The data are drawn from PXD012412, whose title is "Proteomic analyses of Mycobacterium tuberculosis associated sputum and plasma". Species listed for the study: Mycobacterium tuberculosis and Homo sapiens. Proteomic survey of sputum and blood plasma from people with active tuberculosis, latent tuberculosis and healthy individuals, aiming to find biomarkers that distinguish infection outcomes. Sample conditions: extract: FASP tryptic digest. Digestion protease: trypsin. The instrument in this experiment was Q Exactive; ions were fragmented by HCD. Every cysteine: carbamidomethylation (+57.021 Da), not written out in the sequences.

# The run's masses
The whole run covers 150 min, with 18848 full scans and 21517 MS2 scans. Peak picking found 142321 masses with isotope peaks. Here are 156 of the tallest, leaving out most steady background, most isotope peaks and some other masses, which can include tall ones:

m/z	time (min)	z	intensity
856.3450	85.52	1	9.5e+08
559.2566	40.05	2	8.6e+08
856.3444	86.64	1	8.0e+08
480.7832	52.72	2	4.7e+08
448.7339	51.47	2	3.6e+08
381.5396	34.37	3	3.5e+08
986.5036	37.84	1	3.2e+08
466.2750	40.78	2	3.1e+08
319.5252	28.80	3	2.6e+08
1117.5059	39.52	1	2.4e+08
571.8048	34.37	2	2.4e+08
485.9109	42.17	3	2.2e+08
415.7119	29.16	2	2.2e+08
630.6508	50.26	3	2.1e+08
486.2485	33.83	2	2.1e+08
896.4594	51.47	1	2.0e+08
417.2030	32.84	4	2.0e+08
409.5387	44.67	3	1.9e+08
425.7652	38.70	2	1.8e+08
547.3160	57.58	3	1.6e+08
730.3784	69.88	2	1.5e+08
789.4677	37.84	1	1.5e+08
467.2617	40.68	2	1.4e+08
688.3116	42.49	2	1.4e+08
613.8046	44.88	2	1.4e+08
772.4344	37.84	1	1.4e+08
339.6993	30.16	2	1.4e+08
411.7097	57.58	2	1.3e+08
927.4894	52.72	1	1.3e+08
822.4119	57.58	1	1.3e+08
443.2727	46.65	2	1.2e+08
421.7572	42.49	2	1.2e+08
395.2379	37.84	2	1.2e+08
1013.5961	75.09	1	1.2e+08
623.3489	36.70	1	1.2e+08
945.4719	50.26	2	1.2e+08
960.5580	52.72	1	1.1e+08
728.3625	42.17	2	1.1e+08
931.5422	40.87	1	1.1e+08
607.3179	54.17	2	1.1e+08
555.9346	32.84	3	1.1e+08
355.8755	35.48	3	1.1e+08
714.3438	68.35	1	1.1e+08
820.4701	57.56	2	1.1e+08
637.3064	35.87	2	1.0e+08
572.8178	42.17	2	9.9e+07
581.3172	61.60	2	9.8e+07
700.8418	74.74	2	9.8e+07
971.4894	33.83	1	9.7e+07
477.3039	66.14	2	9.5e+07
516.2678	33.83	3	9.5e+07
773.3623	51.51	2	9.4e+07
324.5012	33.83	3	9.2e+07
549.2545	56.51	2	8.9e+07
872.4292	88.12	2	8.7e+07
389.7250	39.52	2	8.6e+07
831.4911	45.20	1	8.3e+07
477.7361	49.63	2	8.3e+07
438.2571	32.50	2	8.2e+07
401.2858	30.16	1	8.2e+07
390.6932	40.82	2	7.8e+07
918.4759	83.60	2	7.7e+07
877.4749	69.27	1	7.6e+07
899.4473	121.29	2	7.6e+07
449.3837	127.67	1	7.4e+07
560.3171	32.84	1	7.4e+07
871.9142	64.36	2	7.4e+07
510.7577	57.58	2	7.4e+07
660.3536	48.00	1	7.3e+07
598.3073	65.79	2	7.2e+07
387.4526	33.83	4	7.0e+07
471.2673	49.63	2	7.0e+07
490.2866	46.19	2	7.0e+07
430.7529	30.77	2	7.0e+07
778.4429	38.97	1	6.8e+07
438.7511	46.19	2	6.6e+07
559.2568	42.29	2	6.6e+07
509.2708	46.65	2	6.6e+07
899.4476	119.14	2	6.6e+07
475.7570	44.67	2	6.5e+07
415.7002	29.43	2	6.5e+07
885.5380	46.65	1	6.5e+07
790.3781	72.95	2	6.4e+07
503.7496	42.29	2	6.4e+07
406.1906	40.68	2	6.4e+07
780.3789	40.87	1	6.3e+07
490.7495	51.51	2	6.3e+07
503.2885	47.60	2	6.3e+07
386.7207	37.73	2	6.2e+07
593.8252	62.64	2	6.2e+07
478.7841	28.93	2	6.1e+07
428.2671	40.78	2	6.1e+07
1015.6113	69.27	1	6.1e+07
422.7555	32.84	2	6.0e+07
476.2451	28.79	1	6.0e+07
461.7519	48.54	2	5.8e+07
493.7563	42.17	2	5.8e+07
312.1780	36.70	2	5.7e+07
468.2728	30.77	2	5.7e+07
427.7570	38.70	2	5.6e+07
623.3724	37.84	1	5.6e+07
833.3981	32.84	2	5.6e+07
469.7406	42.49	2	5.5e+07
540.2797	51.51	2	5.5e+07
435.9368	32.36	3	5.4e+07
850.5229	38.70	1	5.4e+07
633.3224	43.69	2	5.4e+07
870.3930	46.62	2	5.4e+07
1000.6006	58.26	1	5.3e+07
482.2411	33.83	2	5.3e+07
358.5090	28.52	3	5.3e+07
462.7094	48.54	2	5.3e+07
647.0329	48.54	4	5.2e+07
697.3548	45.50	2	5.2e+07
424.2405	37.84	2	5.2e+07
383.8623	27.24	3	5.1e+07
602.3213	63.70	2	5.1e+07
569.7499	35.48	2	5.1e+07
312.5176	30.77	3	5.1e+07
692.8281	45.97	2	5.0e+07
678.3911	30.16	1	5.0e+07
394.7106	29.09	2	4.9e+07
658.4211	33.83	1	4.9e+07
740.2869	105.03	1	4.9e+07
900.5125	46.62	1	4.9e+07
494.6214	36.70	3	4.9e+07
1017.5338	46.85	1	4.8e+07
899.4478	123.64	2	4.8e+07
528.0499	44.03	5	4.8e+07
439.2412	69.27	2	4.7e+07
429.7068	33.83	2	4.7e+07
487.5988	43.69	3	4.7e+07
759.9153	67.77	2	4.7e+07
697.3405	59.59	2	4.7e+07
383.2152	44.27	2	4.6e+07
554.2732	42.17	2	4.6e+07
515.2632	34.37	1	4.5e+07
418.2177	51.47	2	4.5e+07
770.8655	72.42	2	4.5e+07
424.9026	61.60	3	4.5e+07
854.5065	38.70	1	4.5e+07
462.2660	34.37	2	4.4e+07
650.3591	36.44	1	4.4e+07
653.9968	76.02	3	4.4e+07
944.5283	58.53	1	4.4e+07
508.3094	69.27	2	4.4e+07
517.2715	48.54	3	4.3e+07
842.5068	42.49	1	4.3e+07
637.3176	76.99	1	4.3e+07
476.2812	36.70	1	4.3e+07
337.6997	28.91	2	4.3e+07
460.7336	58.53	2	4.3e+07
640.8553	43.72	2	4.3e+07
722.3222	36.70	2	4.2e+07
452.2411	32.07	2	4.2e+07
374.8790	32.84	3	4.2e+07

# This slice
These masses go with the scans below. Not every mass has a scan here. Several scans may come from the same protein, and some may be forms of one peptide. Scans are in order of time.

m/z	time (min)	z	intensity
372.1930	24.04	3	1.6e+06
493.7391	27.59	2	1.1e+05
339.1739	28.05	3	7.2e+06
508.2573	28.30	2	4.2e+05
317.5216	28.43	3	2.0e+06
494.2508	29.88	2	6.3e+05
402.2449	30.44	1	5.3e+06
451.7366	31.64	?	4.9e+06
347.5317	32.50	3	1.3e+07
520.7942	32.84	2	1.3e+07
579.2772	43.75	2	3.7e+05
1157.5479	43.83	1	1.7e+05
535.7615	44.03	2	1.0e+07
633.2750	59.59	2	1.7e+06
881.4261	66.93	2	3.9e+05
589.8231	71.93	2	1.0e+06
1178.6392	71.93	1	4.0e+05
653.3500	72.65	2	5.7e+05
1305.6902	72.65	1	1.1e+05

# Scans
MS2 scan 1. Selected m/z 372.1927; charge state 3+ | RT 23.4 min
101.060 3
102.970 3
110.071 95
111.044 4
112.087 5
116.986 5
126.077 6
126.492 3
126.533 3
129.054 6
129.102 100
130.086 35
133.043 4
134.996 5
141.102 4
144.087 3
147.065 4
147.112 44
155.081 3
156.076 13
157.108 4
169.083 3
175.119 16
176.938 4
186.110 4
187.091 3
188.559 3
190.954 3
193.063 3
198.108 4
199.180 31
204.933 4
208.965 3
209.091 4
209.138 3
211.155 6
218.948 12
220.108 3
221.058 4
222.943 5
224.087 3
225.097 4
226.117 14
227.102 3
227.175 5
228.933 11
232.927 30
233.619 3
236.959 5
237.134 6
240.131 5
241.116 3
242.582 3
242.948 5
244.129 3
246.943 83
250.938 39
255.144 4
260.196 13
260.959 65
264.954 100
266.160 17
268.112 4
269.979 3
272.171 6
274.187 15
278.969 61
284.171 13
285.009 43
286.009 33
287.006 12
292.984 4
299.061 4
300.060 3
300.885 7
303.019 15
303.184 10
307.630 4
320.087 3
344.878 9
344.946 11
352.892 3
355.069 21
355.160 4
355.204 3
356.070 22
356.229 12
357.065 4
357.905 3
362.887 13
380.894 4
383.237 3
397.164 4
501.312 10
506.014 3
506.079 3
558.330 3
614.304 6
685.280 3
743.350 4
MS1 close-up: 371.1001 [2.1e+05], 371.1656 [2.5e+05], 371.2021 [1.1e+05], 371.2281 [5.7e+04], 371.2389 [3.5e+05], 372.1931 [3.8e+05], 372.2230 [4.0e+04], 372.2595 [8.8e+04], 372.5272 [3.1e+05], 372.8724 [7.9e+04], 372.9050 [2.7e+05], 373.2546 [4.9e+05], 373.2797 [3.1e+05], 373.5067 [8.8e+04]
Proposed peptide: KDKEACVHK (99%)
Protein: Serotransferrin (TF, P02787)
Peak assignments: immonium H = 110.07, y1-H2O = 129.10, y1-NH3 = 130.09, immonium C(cam) = 133.04, y1 = 147.11, b2-H2O = 226.12, b2-NH3 = 227.10, b2 = 244.13, y2-H2O = 266.16, y2 = 284.17, y3 = 383.24, y5 = 614.30, y6 = 743.35

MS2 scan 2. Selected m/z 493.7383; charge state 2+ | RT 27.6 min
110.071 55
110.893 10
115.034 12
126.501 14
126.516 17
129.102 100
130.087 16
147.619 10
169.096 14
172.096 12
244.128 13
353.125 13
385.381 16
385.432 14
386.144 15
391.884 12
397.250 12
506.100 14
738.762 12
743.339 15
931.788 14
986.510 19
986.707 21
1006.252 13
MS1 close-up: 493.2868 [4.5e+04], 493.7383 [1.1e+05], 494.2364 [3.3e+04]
Proposed peptide: DKEACVHK (60%)
Protein: Serotransferrin (TF, P02787), if the peptide is right
Peak assignments: immonium H = 110.07, y1-H2O = 129.10, y1-NH3 = 130.09, b2 = 244.13, y6 = 743.34

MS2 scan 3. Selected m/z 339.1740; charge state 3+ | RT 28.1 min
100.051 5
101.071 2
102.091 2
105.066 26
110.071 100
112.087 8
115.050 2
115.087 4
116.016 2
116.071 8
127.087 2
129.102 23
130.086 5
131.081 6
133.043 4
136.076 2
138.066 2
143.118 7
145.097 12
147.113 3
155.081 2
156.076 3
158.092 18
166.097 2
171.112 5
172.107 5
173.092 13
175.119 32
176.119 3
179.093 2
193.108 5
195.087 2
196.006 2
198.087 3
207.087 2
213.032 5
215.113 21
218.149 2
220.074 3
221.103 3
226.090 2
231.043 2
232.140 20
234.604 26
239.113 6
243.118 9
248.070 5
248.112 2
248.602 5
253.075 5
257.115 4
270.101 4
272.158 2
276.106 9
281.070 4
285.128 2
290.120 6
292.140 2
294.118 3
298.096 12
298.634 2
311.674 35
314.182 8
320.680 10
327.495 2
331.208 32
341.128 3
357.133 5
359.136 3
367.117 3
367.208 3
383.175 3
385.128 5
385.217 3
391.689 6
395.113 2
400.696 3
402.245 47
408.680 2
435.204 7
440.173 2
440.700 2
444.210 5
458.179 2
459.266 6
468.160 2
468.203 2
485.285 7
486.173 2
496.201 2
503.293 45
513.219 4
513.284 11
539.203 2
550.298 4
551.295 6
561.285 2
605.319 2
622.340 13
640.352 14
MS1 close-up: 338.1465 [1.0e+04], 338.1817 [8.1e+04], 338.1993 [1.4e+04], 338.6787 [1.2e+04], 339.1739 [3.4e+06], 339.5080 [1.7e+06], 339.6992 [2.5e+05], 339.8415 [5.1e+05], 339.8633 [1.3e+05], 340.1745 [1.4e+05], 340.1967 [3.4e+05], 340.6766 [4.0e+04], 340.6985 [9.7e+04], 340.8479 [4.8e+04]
Proposed peptide: KSCHTAVGR (98%)
Protein: Serotransferrin (TF, P02787)
Peak assignments: immonium H = 110.07, immonium R-NH3 = 112.09, immonium C(cam) = 133.04, internal-AV-CO = 143.12, internal-TA-CO = 145.10, internal-TA-H2O = 155.08, y1-NH3 = 158.09, internal-AV = 171.11, internal-TA = 173.09, y1 = 175.12, y2-NH3 = 215.11, internal-SC-CO = 220.07, internal-HT-H2O = 221.10, y2 = 232.14, internal-HT = 239.11, internal-SC = 248.07, b4-H2O^2+ = 248.11, b4-NH3^2+ = 248.60, b4^2+ = 257.12, internal-CH-CO = 270.10, internal-TAV = 272.16, internal-CH = 298.10, b5-H2O^2+ = 298.63, y6-H2O^2+ = 311.67, y3-NH3 = 314.18, y6^2+ = 320.68, y3 = 331.21, b3-NH3 = 359.14, internal-SCH-H2O = 367.12, internal-SCH = 385.13, y4-NH3 = 385.22, y7-H2O^2+ = 391.69, y7^2+ = 400.70, y4 = 402.25, y8-H2O^2+ = 435.20, y8^2+ = 444.21, y5-H2O = 485.29, internal-SCHT = 486.17, b4-NH3 = 496.20, y5 = 503.29, b4 = 513.22, y6-H2O = 622.34, y6 = 640.35

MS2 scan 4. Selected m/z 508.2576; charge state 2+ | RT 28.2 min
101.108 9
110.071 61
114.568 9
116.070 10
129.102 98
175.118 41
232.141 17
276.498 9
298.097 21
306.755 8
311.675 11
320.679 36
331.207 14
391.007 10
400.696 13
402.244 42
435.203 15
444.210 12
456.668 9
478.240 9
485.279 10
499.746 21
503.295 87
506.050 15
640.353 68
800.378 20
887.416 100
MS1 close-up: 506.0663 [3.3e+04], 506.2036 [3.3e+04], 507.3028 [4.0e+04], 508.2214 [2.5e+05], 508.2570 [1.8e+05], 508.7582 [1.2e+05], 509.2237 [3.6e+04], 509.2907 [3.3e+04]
The same neutral mass as scan 3, at another charge and at about the same time. Recurring here: scan 3's y2, y3, y4, y5, y6, y6^2+, y7^2+ and y8^2+.
Proposed peptide: KSCHTAVGR (85%) / KSCHTGLGR (15%)
The evidence is split between these peptides.
Protein: Serotransferrin (TF, P02787)
Peak assignments (first sequence): a1 = 101.11, immonium H = 110.07, y1 = 175.12, y2 = 232.14, internal-CH = 298.10, y6-H2O^2+ = 311.68, y6^2+ = 320.68, y3 = 331.21, y7^2+ = 400.70, y4 = 402.24, y8-H2O^2+ = 435.20, y8^2+ = 444.21, y5-H2O = 485.28, precursor-NH3^2+ = 499.75, y5 = 503.30, y6 = 640.35, y7 = 800.38, y8 = 887.42

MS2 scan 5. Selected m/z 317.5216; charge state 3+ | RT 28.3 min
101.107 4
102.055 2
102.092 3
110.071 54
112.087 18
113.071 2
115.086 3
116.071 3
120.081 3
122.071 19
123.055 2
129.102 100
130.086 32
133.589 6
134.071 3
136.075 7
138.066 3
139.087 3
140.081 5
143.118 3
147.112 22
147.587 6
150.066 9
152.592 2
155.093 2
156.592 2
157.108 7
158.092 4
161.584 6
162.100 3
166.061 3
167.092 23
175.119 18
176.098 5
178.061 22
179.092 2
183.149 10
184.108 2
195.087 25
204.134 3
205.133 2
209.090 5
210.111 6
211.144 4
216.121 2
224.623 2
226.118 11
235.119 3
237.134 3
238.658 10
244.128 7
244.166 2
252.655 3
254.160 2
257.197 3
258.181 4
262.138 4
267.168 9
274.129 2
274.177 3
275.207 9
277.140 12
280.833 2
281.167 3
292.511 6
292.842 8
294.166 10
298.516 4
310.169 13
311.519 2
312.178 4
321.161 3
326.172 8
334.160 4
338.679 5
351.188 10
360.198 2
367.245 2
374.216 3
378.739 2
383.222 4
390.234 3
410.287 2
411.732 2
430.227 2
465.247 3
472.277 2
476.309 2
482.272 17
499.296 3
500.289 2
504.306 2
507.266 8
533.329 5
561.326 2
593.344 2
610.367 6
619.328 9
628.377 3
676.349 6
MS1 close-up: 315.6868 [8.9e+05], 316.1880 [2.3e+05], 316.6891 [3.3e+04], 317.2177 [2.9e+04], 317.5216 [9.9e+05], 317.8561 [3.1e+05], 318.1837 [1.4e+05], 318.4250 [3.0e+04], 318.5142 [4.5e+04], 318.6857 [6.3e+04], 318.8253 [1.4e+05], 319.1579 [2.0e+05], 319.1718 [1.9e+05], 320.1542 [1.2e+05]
Proposed peptide: GHRPLDKK (99%)
Protein: Fibrinogen beta chain (FGB, P02675)
Peak assignments: immonium K = 101.11, immonium H = 110.07, immonium R-NH3 = 112.09, y1-H2O = 129.10, y1-NH3 = 130.09, y1 = 147.11, a2 = 167.09, b3^2+ = 176.10, b2 = 195.09, b4^2+ = 224.62, y2-H2O = 257.20, y2-NH3 = 258.18, y2 = 275.21, b5^2+ = 281.17, y7^3+ = 298.52, precursor-H2O^3+ = 311.52, internal-PLD = 326.17, b3-NH3 = 334.16, b6^2+ = 338.68, b3 = 351.19, internal-RPL = 367.25, y6^2+ = 378.74, y3 = 390.23, b4-H2O = 430.23, internal-RPLD = 482.27, internal-HRPL = 504.31, a5 = 533.33, b5 = 561.33, b6 = 676.35

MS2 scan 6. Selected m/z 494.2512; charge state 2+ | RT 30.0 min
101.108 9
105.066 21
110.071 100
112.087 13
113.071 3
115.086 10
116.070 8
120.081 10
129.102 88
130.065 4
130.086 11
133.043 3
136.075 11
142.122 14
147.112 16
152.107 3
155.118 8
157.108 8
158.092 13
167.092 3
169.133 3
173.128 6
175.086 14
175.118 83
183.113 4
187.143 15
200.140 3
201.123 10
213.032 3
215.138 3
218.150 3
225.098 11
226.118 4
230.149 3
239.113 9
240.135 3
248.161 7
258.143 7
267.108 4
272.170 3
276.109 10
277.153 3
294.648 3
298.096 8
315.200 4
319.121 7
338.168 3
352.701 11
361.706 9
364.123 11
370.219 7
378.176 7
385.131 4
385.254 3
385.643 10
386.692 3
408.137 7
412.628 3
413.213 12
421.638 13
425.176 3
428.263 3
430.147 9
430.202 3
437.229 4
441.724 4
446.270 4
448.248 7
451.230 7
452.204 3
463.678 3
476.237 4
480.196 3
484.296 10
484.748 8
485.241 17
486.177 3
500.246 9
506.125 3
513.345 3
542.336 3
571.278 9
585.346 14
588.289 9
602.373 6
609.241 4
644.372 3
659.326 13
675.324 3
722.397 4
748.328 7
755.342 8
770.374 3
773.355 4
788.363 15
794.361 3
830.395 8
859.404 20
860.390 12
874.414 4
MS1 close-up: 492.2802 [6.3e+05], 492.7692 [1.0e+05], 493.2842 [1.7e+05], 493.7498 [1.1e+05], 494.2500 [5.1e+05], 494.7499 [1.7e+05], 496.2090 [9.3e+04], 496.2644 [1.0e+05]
Proposed peptide: KAEAHFER (99%)
Protein: Protein LEG1 homolog (LEG1, Q6P5S2)
Peak assignments: a1 = 101.11, immonium H = 110.07, immonium R-NH3 = 112.09, immonium F = 120.08, y1-H2O = 157.11, y1-NH3 = 158.09, y1 = 175.12, b2-NH3 = 183.11, b2 = 200.14, y4^2+ = 294.65, y7^2+ = 430.20, y3 = 451.23, y4 = 588.29, y5 = 659.33, y6 = 788.36, y7 = 859.40

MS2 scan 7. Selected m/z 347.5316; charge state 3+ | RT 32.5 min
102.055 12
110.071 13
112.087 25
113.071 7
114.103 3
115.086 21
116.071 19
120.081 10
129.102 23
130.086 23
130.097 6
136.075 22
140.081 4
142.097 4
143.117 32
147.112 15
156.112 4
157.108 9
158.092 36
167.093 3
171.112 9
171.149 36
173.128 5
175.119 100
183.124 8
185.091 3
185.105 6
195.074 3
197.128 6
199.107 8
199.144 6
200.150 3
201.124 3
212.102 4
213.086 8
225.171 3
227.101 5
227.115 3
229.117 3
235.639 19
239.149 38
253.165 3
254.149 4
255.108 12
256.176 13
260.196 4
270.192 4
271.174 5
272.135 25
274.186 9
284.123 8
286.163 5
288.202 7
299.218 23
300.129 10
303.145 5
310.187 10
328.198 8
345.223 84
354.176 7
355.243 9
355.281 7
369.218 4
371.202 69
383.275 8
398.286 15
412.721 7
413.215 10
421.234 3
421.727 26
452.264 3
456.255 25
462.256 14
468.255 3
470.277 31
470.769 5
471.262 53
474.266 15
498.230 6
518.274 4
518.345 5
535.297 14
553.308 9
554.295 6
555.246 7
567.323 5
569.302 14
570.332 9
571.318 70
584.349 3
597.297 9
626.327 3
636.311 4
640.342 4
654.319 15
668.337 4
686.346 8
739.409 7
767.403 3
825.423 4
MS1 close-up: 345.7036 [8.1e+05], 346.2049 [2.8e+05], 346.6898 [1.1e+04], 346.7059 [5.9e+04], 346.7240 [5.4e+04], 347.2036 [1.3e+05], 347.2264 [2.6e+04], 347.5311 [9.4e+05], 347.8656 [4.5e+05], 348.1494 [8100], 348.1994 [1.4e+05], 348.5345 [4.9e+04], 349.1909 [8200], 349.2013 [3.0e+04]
Proposed peptide: LRAEPEGLR (75%)
Peak assignments: immonium E = 102.06, immonium R-NH3 = 112.09, y1-H2O = 157.11, y1-NH3 = 158.09, y1 = 175.12, b4^2+ = 235.64, b2-NH3 = 253.17, b2 = 270.19, y2-NH3 = 271.17, internal-PEG = 284.12, y5^2+ = 286.16, y2 = 288.20, y3-NH3 = 328.20, y3 = 345.22, b4-H2O = 452.26, y4-H2O = 456.26, y4 = 474.27, y5-H2O = 553.31, y5-NH3 = 554.30, b5 = 567.32, y5 = 571.32

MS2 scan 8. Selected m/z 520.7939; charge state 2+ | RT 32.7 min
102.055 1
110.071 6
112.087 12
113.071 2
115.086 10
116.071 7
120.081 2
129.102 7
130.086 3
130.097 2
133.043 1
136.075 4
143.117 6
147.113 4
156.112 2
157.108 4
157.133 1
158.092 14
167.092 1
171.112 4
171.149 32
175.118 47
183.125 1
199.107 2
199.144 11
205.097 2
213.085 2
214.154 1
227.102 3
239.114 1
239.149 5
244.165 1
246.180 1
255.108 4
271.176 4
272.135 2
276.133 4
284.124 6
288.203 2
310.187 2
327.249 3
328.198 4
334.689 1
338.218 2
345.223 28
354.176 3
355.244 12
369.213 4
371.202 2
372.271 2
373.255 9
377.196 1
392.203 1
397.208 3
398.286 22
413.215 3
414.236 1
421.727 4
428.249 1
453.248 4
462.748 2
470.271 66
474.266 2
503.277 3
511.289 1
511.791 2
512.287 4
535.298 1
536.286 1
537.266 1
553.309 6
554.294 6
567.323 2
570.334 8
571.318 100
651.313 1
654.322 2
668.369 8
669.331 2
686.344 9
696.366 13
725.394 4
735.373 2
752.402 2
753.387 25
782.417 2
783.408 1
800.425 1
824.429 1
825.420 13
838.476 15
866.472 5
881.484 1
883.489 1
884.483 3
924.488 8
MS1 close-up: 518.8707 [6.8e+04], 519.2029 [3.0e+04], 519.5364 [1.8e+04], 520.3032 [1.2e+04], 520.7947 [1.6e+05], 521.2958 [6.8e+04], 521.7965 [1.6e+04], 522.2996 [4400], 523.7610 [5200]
Proposed peptide: LRAEPEGLR (75%)
Peak assignments: immonium E = 102.06, immonium R-NH3 = 112.09, internal-GL-CO = 143.12, y1-H2O = 157.11, y1-NH3 = 158.09, internal-GL = 171.11, y1 = 175.12, internal-EP-CO = 199.11, internal-EP = 227.10, y2-NH3 = 271.18, internal-PEG = 284.12, y2 = 288.20, y3-NH3 = 328.20, y3 = 345.22, b7^2+ = 377.20, internal-PEGL = 397.21, b4-NH3 = 453.25, b4 = 470.27, y4 = 474.27, precursor-H2O^2+ = 511.79, y5-H2O = 553.31, y5-NH3 = 554.29, b5 = 567.32, y5 = 571.32, a6 = 668.37, b6 = 696.37, a7 = 725.39, b7-H2O = 735.37, b7 = 753.39, a8 = 838.48, b8 = 866.47

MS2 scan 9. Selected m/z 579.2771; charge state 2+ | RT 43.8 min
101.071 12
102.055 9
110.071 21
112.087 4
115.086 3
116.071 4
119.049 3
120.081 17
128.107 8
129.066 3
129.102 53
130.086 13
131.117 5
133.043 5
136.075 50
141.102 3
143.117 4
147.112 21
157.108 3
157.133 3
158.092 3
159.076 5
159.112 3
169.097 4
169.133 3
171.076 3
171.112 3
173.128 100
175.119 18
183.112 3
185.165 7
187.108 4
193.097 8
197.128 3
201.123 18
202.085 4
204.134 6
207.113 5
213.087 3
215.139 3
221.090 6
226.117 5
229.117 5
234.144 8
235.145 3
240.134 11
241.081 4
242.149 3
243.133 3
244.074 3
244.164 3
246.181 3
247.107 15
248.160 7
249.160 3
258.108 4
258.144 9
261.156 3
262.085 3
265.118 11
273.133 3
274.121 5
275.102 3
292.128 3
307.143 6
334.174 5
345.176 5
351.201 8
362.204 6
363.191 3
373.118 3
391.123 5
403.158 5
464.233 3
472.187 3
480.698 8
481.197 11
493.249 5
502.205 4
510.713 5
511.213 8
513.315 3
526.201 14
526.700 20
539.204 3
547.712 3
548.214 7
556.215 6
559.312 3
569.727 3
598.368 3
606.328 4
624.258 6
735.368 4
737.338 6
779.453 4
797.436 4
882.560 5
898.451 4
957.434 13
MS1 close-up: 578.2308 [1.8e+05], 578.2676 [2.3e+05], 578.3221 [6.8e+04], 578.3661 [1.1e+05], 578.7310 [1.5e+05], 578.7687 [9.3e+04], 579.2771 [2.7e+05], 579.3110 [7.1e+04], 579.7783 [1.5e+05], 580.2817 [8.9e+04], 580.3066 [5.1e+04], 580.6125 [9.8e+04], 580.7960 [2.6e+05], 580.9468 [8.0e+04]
Proposed peptide: SIGYLCTEKS (90%)
Protein: Protein LEG1 homolog (LEG1, Q6P5S2)
Peak assignments: immonium E = 102.06, immonium C(cam) = 133.04, immonium Y = 136.08, a2 = 173.13, b2-H2O = 183.11, b2 = 201.12, y2 = 234.14, b3-H2O = 240.13, b3 = 258.14, internal-IGY = 334.17, y3-H2O = 345.18, y3 = 363.19, y4 = 464.23, y5 = 624.26, y8 = 957.43

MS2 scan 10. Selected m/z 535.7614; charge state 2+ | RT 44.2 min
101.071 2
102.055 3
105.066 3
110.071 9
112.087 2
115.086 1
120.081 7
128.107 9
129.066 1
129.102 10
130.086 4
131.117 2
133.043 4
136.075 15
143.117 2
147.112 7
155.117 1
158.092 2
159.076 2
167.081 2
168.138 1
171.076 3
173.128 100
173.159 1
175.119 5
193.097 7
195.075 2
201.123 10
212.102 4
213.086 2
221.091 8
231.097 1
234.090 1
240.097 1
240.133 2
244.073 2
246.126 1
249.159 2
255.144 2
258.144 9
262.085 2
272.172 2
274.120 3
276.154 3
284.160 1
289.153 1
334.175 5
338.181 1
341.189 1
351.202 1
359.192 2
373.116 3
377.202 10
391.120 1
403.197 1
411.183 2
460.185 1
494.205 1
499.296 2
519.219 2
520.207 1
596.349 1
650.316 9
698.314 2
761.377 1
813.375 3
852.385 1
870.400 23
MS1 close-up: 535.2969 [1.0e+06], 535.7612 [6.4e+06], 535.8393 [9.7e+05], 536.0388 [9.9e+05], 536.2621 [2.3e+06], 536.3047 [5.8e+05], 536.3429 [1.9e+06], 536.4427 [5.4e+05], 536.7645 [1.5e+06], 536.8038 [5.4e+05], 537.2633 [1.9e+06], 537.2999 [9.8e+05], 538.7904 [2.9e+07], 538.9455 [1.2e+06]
Against scan 9, this peptide measures about 87.03 Da lighter. The peaks in common include scan 9's b2 and b3. Moved by the same mass: that scan's y2 to 147.11 (y1 here), y3 to 276.15 (y2 here), y4 to 377.20 (y3 here), y8 to 870.40 (y7 here).
Proposed peptide: SIGYLCTEK (99%)
Protein: Protein LEG1 homolog (LEG1, Q6P5S2)
Peak assignments: immonium E = 102.06, y1-H2O = 129.10, y1-NH3 = 130.09, immonium C(cam) = 133.04, immonium Y = 136.08, y1 = 147.11, a2 = 173.13, internal-GY-CO = 193.10, b2 = 201.12, internal-TE-H2O = 213.09, internal-GY = 221.09, internal-TE = 231.10, internal-CT-CO = 234.09, b3-H2O = 240.13, internal-CT-H2O = 244.07, internal-LC-CO = 246.13, b3 = 258.14, internal-CT = 262.09, internal-LC = 274.12, y2 = 276.15, internal-IGY = 334.18, y3-H2O = 359.19, y3 = 377.20, b4-H2O = 403.20, internal-GYLC = 494.21, y4-H2O = 519.22, y4-NH3 = 520.21, y5 = 650.32, y6 = 813.38, y7-H2O = 852.39, y7 = 870.40

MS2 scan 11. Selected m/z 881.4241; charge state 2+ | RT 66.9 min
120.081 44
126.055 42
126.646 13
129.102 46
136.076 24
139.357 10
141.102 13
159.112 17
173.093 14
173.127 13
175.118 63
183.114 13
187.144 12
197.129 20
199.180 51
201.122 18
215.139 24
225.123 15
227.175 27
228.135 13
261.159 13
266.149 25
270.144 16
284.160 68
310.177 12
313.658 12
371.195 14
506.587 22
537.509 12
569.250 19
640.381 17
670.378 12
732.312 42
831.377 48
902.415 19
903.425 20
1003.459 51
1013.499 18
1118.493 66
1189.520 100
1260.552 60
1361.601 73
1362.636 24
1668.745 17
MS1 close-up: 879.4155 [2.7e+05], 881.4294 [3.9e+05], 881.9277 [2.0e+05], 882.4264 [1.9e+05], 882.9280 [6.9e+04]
Proposed peptide: no confident match

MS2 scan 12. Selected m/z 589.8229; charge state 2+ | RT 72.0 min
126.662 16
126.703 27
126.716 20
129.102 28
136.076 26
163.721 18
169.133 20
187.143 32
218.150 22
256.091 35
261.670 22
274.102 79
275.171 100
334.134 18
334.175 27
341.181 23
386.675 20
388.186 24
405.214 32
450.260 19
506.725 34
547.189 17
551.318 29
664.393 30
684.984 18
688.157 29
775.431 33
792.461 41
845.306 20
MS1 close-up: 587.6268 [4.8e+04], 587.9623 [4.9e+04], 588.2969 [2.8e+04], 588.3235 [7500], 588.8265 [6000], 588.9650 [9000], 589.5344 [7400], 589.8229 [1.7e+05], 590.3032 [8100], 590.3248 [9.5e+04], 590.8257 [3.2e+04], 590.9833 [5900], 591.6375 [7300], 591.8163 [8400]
Proposed peptide: GDTIQLYLGAK (99%)
Protein: BPI fold-containing family B member 1 (BPIFB1, Q8TDL5)
Peak assignments: y1-H2O = 129.10, immonium Y = 136.08, y2 = 218.15, b3-H2O = 256.09, b3 = 274.10, y3 = 275.17, internal-YLG = 334.18, internal-QLY = 405.21, y5 = 551.32, y7-NH3 = 775.43, y7 = 792.46

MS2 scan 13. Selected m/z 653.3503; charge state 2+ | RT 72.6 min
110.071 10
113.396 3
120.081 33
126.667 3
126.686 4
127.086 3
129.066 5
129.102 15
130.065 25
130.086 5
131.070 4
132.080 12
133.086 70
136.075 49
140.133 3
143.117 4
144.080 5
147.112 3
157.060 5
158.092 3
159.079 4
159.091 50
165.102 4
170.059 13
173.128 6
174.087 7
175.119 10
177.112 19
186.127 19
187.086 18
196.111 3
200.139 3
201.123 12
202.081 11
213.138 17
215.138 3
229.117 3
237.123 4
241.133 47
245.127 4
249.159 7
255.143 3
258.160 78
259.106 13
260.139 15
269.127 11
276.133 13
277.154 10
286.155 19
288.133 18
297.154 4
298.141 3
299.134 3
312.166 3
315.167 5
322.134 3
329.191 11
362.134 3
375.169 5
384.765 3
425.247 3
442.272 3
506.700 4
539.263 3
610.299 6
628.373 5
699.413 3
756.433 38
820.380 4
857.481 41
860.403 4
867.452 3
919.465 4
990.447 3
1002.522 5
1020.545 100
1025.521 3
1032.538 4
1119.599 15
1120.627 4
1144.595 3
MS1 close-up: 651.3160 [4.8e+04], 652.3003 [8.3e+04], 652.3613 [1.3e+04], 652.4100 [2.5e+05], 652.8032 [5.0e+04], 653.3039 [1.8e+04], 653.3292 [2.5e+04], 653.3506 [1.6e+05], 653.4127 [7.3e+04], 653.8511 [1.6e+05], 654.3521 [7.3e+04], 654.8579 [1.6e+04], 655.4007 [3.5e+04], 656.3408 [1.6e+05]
Proposed peptide: WVYTGASVLGPR (99%)
Protein: Matrix metalloproteinase-9 (MMP9, P14780)
Peak assignments: internal-GA = 129.07, immonium Y = 136.08, y1-NH3 = 158.09, immonium W = 159.09, y1 = 175.12, y2-NH3 = 255.14, a2 = 258.16, b2 = 286.16, y3-NH3 = 312.17, internal-GASV = 315.17, y3 = 329.19, y4-NH3 = 425.25, y4 = 442.27, y6 = 628.37, y7 = 699.41, y8 = 756.43, y9 = 857.48, y10-H2O = 1002.52, y10 = 1020.55, y11 = 1119.60

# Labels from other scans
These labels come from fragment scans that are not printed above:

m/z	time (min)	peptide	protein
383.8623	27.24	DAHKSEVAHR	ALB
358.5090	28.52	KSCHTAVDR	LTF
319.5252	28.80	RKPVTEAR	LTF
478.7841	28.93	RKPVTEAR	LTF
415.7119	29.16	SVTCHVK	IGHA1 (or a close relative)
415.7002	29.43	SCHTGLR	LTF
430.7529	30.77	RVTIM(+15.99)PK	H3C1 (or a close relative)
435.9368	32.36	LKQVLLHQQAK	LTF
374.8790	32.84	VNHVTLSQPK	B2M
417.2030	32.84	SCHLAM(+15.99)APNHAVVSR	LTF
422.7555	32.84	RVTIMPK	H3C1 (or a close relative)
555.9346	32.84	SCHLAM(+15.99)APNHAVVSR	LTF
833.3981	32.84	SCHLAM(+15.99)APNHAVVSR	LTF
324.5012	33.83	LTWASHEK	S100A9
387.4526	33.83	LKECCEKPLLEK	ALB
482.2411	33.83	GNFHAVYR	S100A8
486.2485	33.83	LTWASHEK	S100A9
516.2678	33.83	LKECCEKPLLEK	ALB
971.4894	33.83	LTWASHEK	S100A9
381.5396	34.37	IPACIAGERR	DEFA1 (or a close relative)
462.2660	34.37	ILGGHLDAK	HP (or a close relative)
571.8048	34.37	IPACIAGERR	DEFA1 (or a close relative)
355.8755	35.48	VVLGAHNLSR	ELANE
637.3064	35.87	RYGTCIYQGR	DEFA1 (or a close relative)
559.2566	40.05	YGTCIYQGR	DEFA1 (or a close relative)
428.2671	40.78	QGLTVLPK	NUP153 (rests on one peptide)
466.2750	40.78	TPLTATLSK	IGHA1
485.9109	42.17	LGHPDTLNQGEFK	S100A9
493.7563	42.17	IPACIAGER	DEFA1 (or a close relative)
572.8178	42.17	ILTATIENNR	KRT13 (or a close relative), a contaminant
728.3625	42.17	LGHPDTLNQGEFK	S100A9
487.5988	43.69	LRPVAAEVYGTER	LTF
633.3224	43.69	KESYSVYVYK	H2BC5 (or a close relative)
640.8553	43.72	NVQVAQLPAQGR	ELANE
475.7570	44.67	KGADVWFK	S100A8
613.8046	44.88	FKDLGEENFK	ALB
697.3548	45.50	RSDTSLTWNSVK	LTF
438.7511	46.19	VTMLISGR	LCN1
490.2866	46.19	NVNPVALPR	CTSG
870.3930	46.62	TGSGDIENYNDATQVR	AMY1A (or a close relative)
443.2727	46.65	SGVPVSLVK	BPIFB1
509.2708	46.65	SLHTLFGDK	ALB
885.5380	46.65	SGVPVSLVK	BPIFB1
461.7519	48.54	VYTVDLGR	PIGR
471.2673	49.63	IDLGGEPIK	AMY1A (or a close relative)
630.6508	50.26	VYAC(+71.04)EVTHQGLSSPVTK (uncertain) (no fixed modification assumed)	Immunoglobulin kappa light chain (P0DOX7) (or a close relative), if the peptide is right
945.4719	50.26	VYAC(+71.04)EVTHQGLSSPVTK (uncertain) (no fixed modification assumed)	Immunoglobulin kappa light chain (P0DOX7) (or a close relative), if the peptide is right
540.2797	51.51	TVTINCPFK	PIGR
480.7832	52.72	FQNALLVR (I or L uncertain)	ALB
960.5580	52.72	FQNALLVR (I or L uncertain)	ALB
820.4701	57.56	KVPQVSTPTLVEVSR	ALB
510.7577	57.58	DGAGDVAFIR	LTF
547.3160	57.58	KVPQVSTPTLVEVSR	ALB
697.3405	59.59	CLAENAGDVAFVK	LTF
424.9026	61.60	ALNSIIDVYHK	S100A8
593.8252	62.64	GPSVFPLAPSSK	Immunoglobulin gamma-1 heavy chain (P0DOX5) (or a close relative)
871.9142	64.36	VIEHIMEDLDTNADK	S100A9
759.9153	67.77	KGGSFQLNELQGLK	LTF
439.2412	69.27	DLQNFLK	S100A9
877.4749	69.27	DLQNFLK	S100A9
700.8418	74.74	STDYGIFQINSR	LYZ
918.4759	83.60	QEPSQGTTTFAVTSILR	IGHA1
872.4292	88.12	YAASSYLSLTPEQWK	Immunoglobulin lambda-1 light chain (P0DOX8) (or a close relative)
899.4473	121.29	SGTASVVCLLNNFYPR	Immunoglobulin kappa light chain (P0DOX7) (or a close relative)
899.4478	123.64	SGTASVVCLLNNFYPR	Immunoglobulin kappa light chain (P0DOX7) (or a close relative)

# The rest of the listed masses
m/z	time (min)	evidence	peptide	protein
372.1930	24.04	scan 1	KDKEACVHK	TF
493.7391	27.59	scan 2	DKEACVHK (uncertain)	TF, if the peptide is right
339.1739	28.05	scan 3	KSCHTAVGR	TF
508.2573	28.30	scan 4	KSCHTAVGR	TF
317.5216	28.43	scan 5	GHRPLDKK	FGB
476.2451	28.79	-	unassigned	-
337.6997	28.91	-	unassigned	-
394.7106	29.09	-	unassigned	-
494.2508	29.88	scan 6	KAEAHFER	LEG1
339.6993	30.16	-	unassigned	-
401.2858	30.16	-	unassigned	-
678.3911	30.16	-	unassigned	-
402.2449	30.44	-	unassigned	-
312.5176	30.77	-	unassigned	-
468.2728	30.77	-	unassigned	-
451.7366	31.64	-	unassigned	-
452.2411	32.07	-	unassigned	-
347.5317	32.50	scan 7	LRAEPEGLR (uncertain)	-
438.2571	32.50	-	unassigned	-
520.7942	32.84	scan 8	LRAEPEGLR (uncertain)	-
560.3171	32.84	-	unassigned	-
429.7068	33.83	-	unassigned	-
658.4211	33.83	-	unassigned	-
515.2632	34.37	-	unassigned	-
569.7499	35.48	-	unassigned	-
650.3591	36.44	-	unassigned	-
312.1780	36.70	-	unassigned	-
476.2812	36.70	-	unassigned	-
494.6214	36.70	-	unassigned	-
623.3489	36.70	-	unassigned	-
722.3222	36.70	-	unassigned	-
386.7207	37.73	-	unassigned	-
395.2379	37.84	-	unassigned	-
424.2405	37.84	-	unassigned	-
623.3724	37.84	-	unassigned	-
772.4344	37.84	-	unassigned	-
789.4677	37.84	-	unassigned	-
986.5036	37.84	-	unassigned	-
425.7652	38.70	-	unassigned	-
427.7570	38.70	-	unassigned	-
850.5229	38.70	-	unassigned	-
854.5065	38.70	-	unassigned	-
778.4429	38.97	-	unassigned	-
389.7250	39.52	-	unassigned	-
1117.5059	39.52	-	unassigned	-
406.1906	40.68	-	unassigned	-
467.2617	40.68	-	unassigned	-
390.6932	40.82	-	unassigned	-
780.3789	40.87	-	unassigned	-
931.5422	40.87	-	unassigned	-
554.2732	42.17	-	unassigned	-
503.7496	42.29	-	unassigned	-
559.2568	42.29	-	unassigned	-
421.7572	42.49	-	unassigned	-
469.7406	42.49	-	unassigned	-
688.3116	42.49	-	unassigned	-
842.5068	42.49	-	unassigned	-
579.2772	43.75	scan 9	SIGYLCTEKS	LEG1
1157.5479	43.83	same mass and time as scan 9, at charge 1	SIGYLCTEKS	LEG1
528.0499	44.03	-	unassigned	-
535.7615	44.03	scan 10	SIGYLCTEK	LEG1
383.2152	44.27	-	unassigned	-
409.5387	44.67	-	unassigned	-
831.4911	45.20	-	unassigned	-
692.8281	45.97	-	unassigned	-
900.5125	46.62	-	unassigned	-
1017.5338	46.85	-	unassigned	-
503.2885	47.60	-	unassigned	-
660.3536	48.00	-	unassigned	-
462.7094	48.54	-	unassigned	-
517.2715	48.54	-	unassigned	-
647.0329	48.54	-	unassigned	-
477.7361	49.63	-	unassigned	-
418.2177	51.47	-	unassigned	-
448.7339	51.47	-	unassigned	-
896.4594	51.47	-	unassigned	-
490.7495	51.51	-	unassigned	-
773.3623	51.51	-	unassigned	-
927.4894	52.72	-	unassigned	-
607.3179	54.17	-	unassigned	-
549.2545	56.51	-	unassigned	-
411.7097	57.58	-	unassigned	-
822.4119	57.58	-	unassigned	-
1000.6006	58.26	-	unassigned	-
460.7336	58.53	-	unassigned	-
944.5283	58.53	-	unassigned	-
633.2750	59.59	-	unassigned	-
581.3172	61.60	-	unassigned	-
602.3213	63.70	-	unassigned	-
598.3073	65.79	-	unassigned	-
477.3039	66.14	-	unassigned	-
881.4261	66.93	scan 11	unassigned	-
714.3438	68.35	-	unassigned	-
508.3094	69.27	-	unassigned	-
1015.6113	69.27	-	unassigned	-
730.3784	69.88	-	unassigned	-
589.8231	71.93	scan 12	GDTIQLYLGAK	BPIFB1
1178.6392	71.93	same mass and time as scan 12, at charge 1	GDTIQLYLGAK	BPIFB1
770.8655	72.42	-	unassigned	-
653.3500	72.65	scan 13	WVYTGASVLGPR	MMP9
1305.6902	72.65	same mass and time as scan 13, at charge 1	WVYTGASVLGPR	MMP9
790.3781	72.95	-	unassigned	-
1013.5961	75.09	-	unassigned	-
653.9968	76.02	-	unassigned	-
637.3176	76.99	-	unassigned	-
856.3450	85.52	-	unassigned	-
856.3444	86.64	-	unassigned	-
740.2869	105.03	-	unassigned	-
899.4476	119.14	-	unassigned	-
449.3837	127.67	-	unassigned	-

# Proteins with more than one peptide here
- Scans 1, 3 and 4: 2 peptides of Serotransferrin (TF, P02787). These scans cover residues 467-475 and 610-618 of its 698 residues. Scan 2 may belong here too.
- Scans 6, 9 and 10: 3 peptides of Protein LEG1 homolog (LEG1, Q6P5S2). These scans cover residues 231-238 and 303-312 of its 330 residues.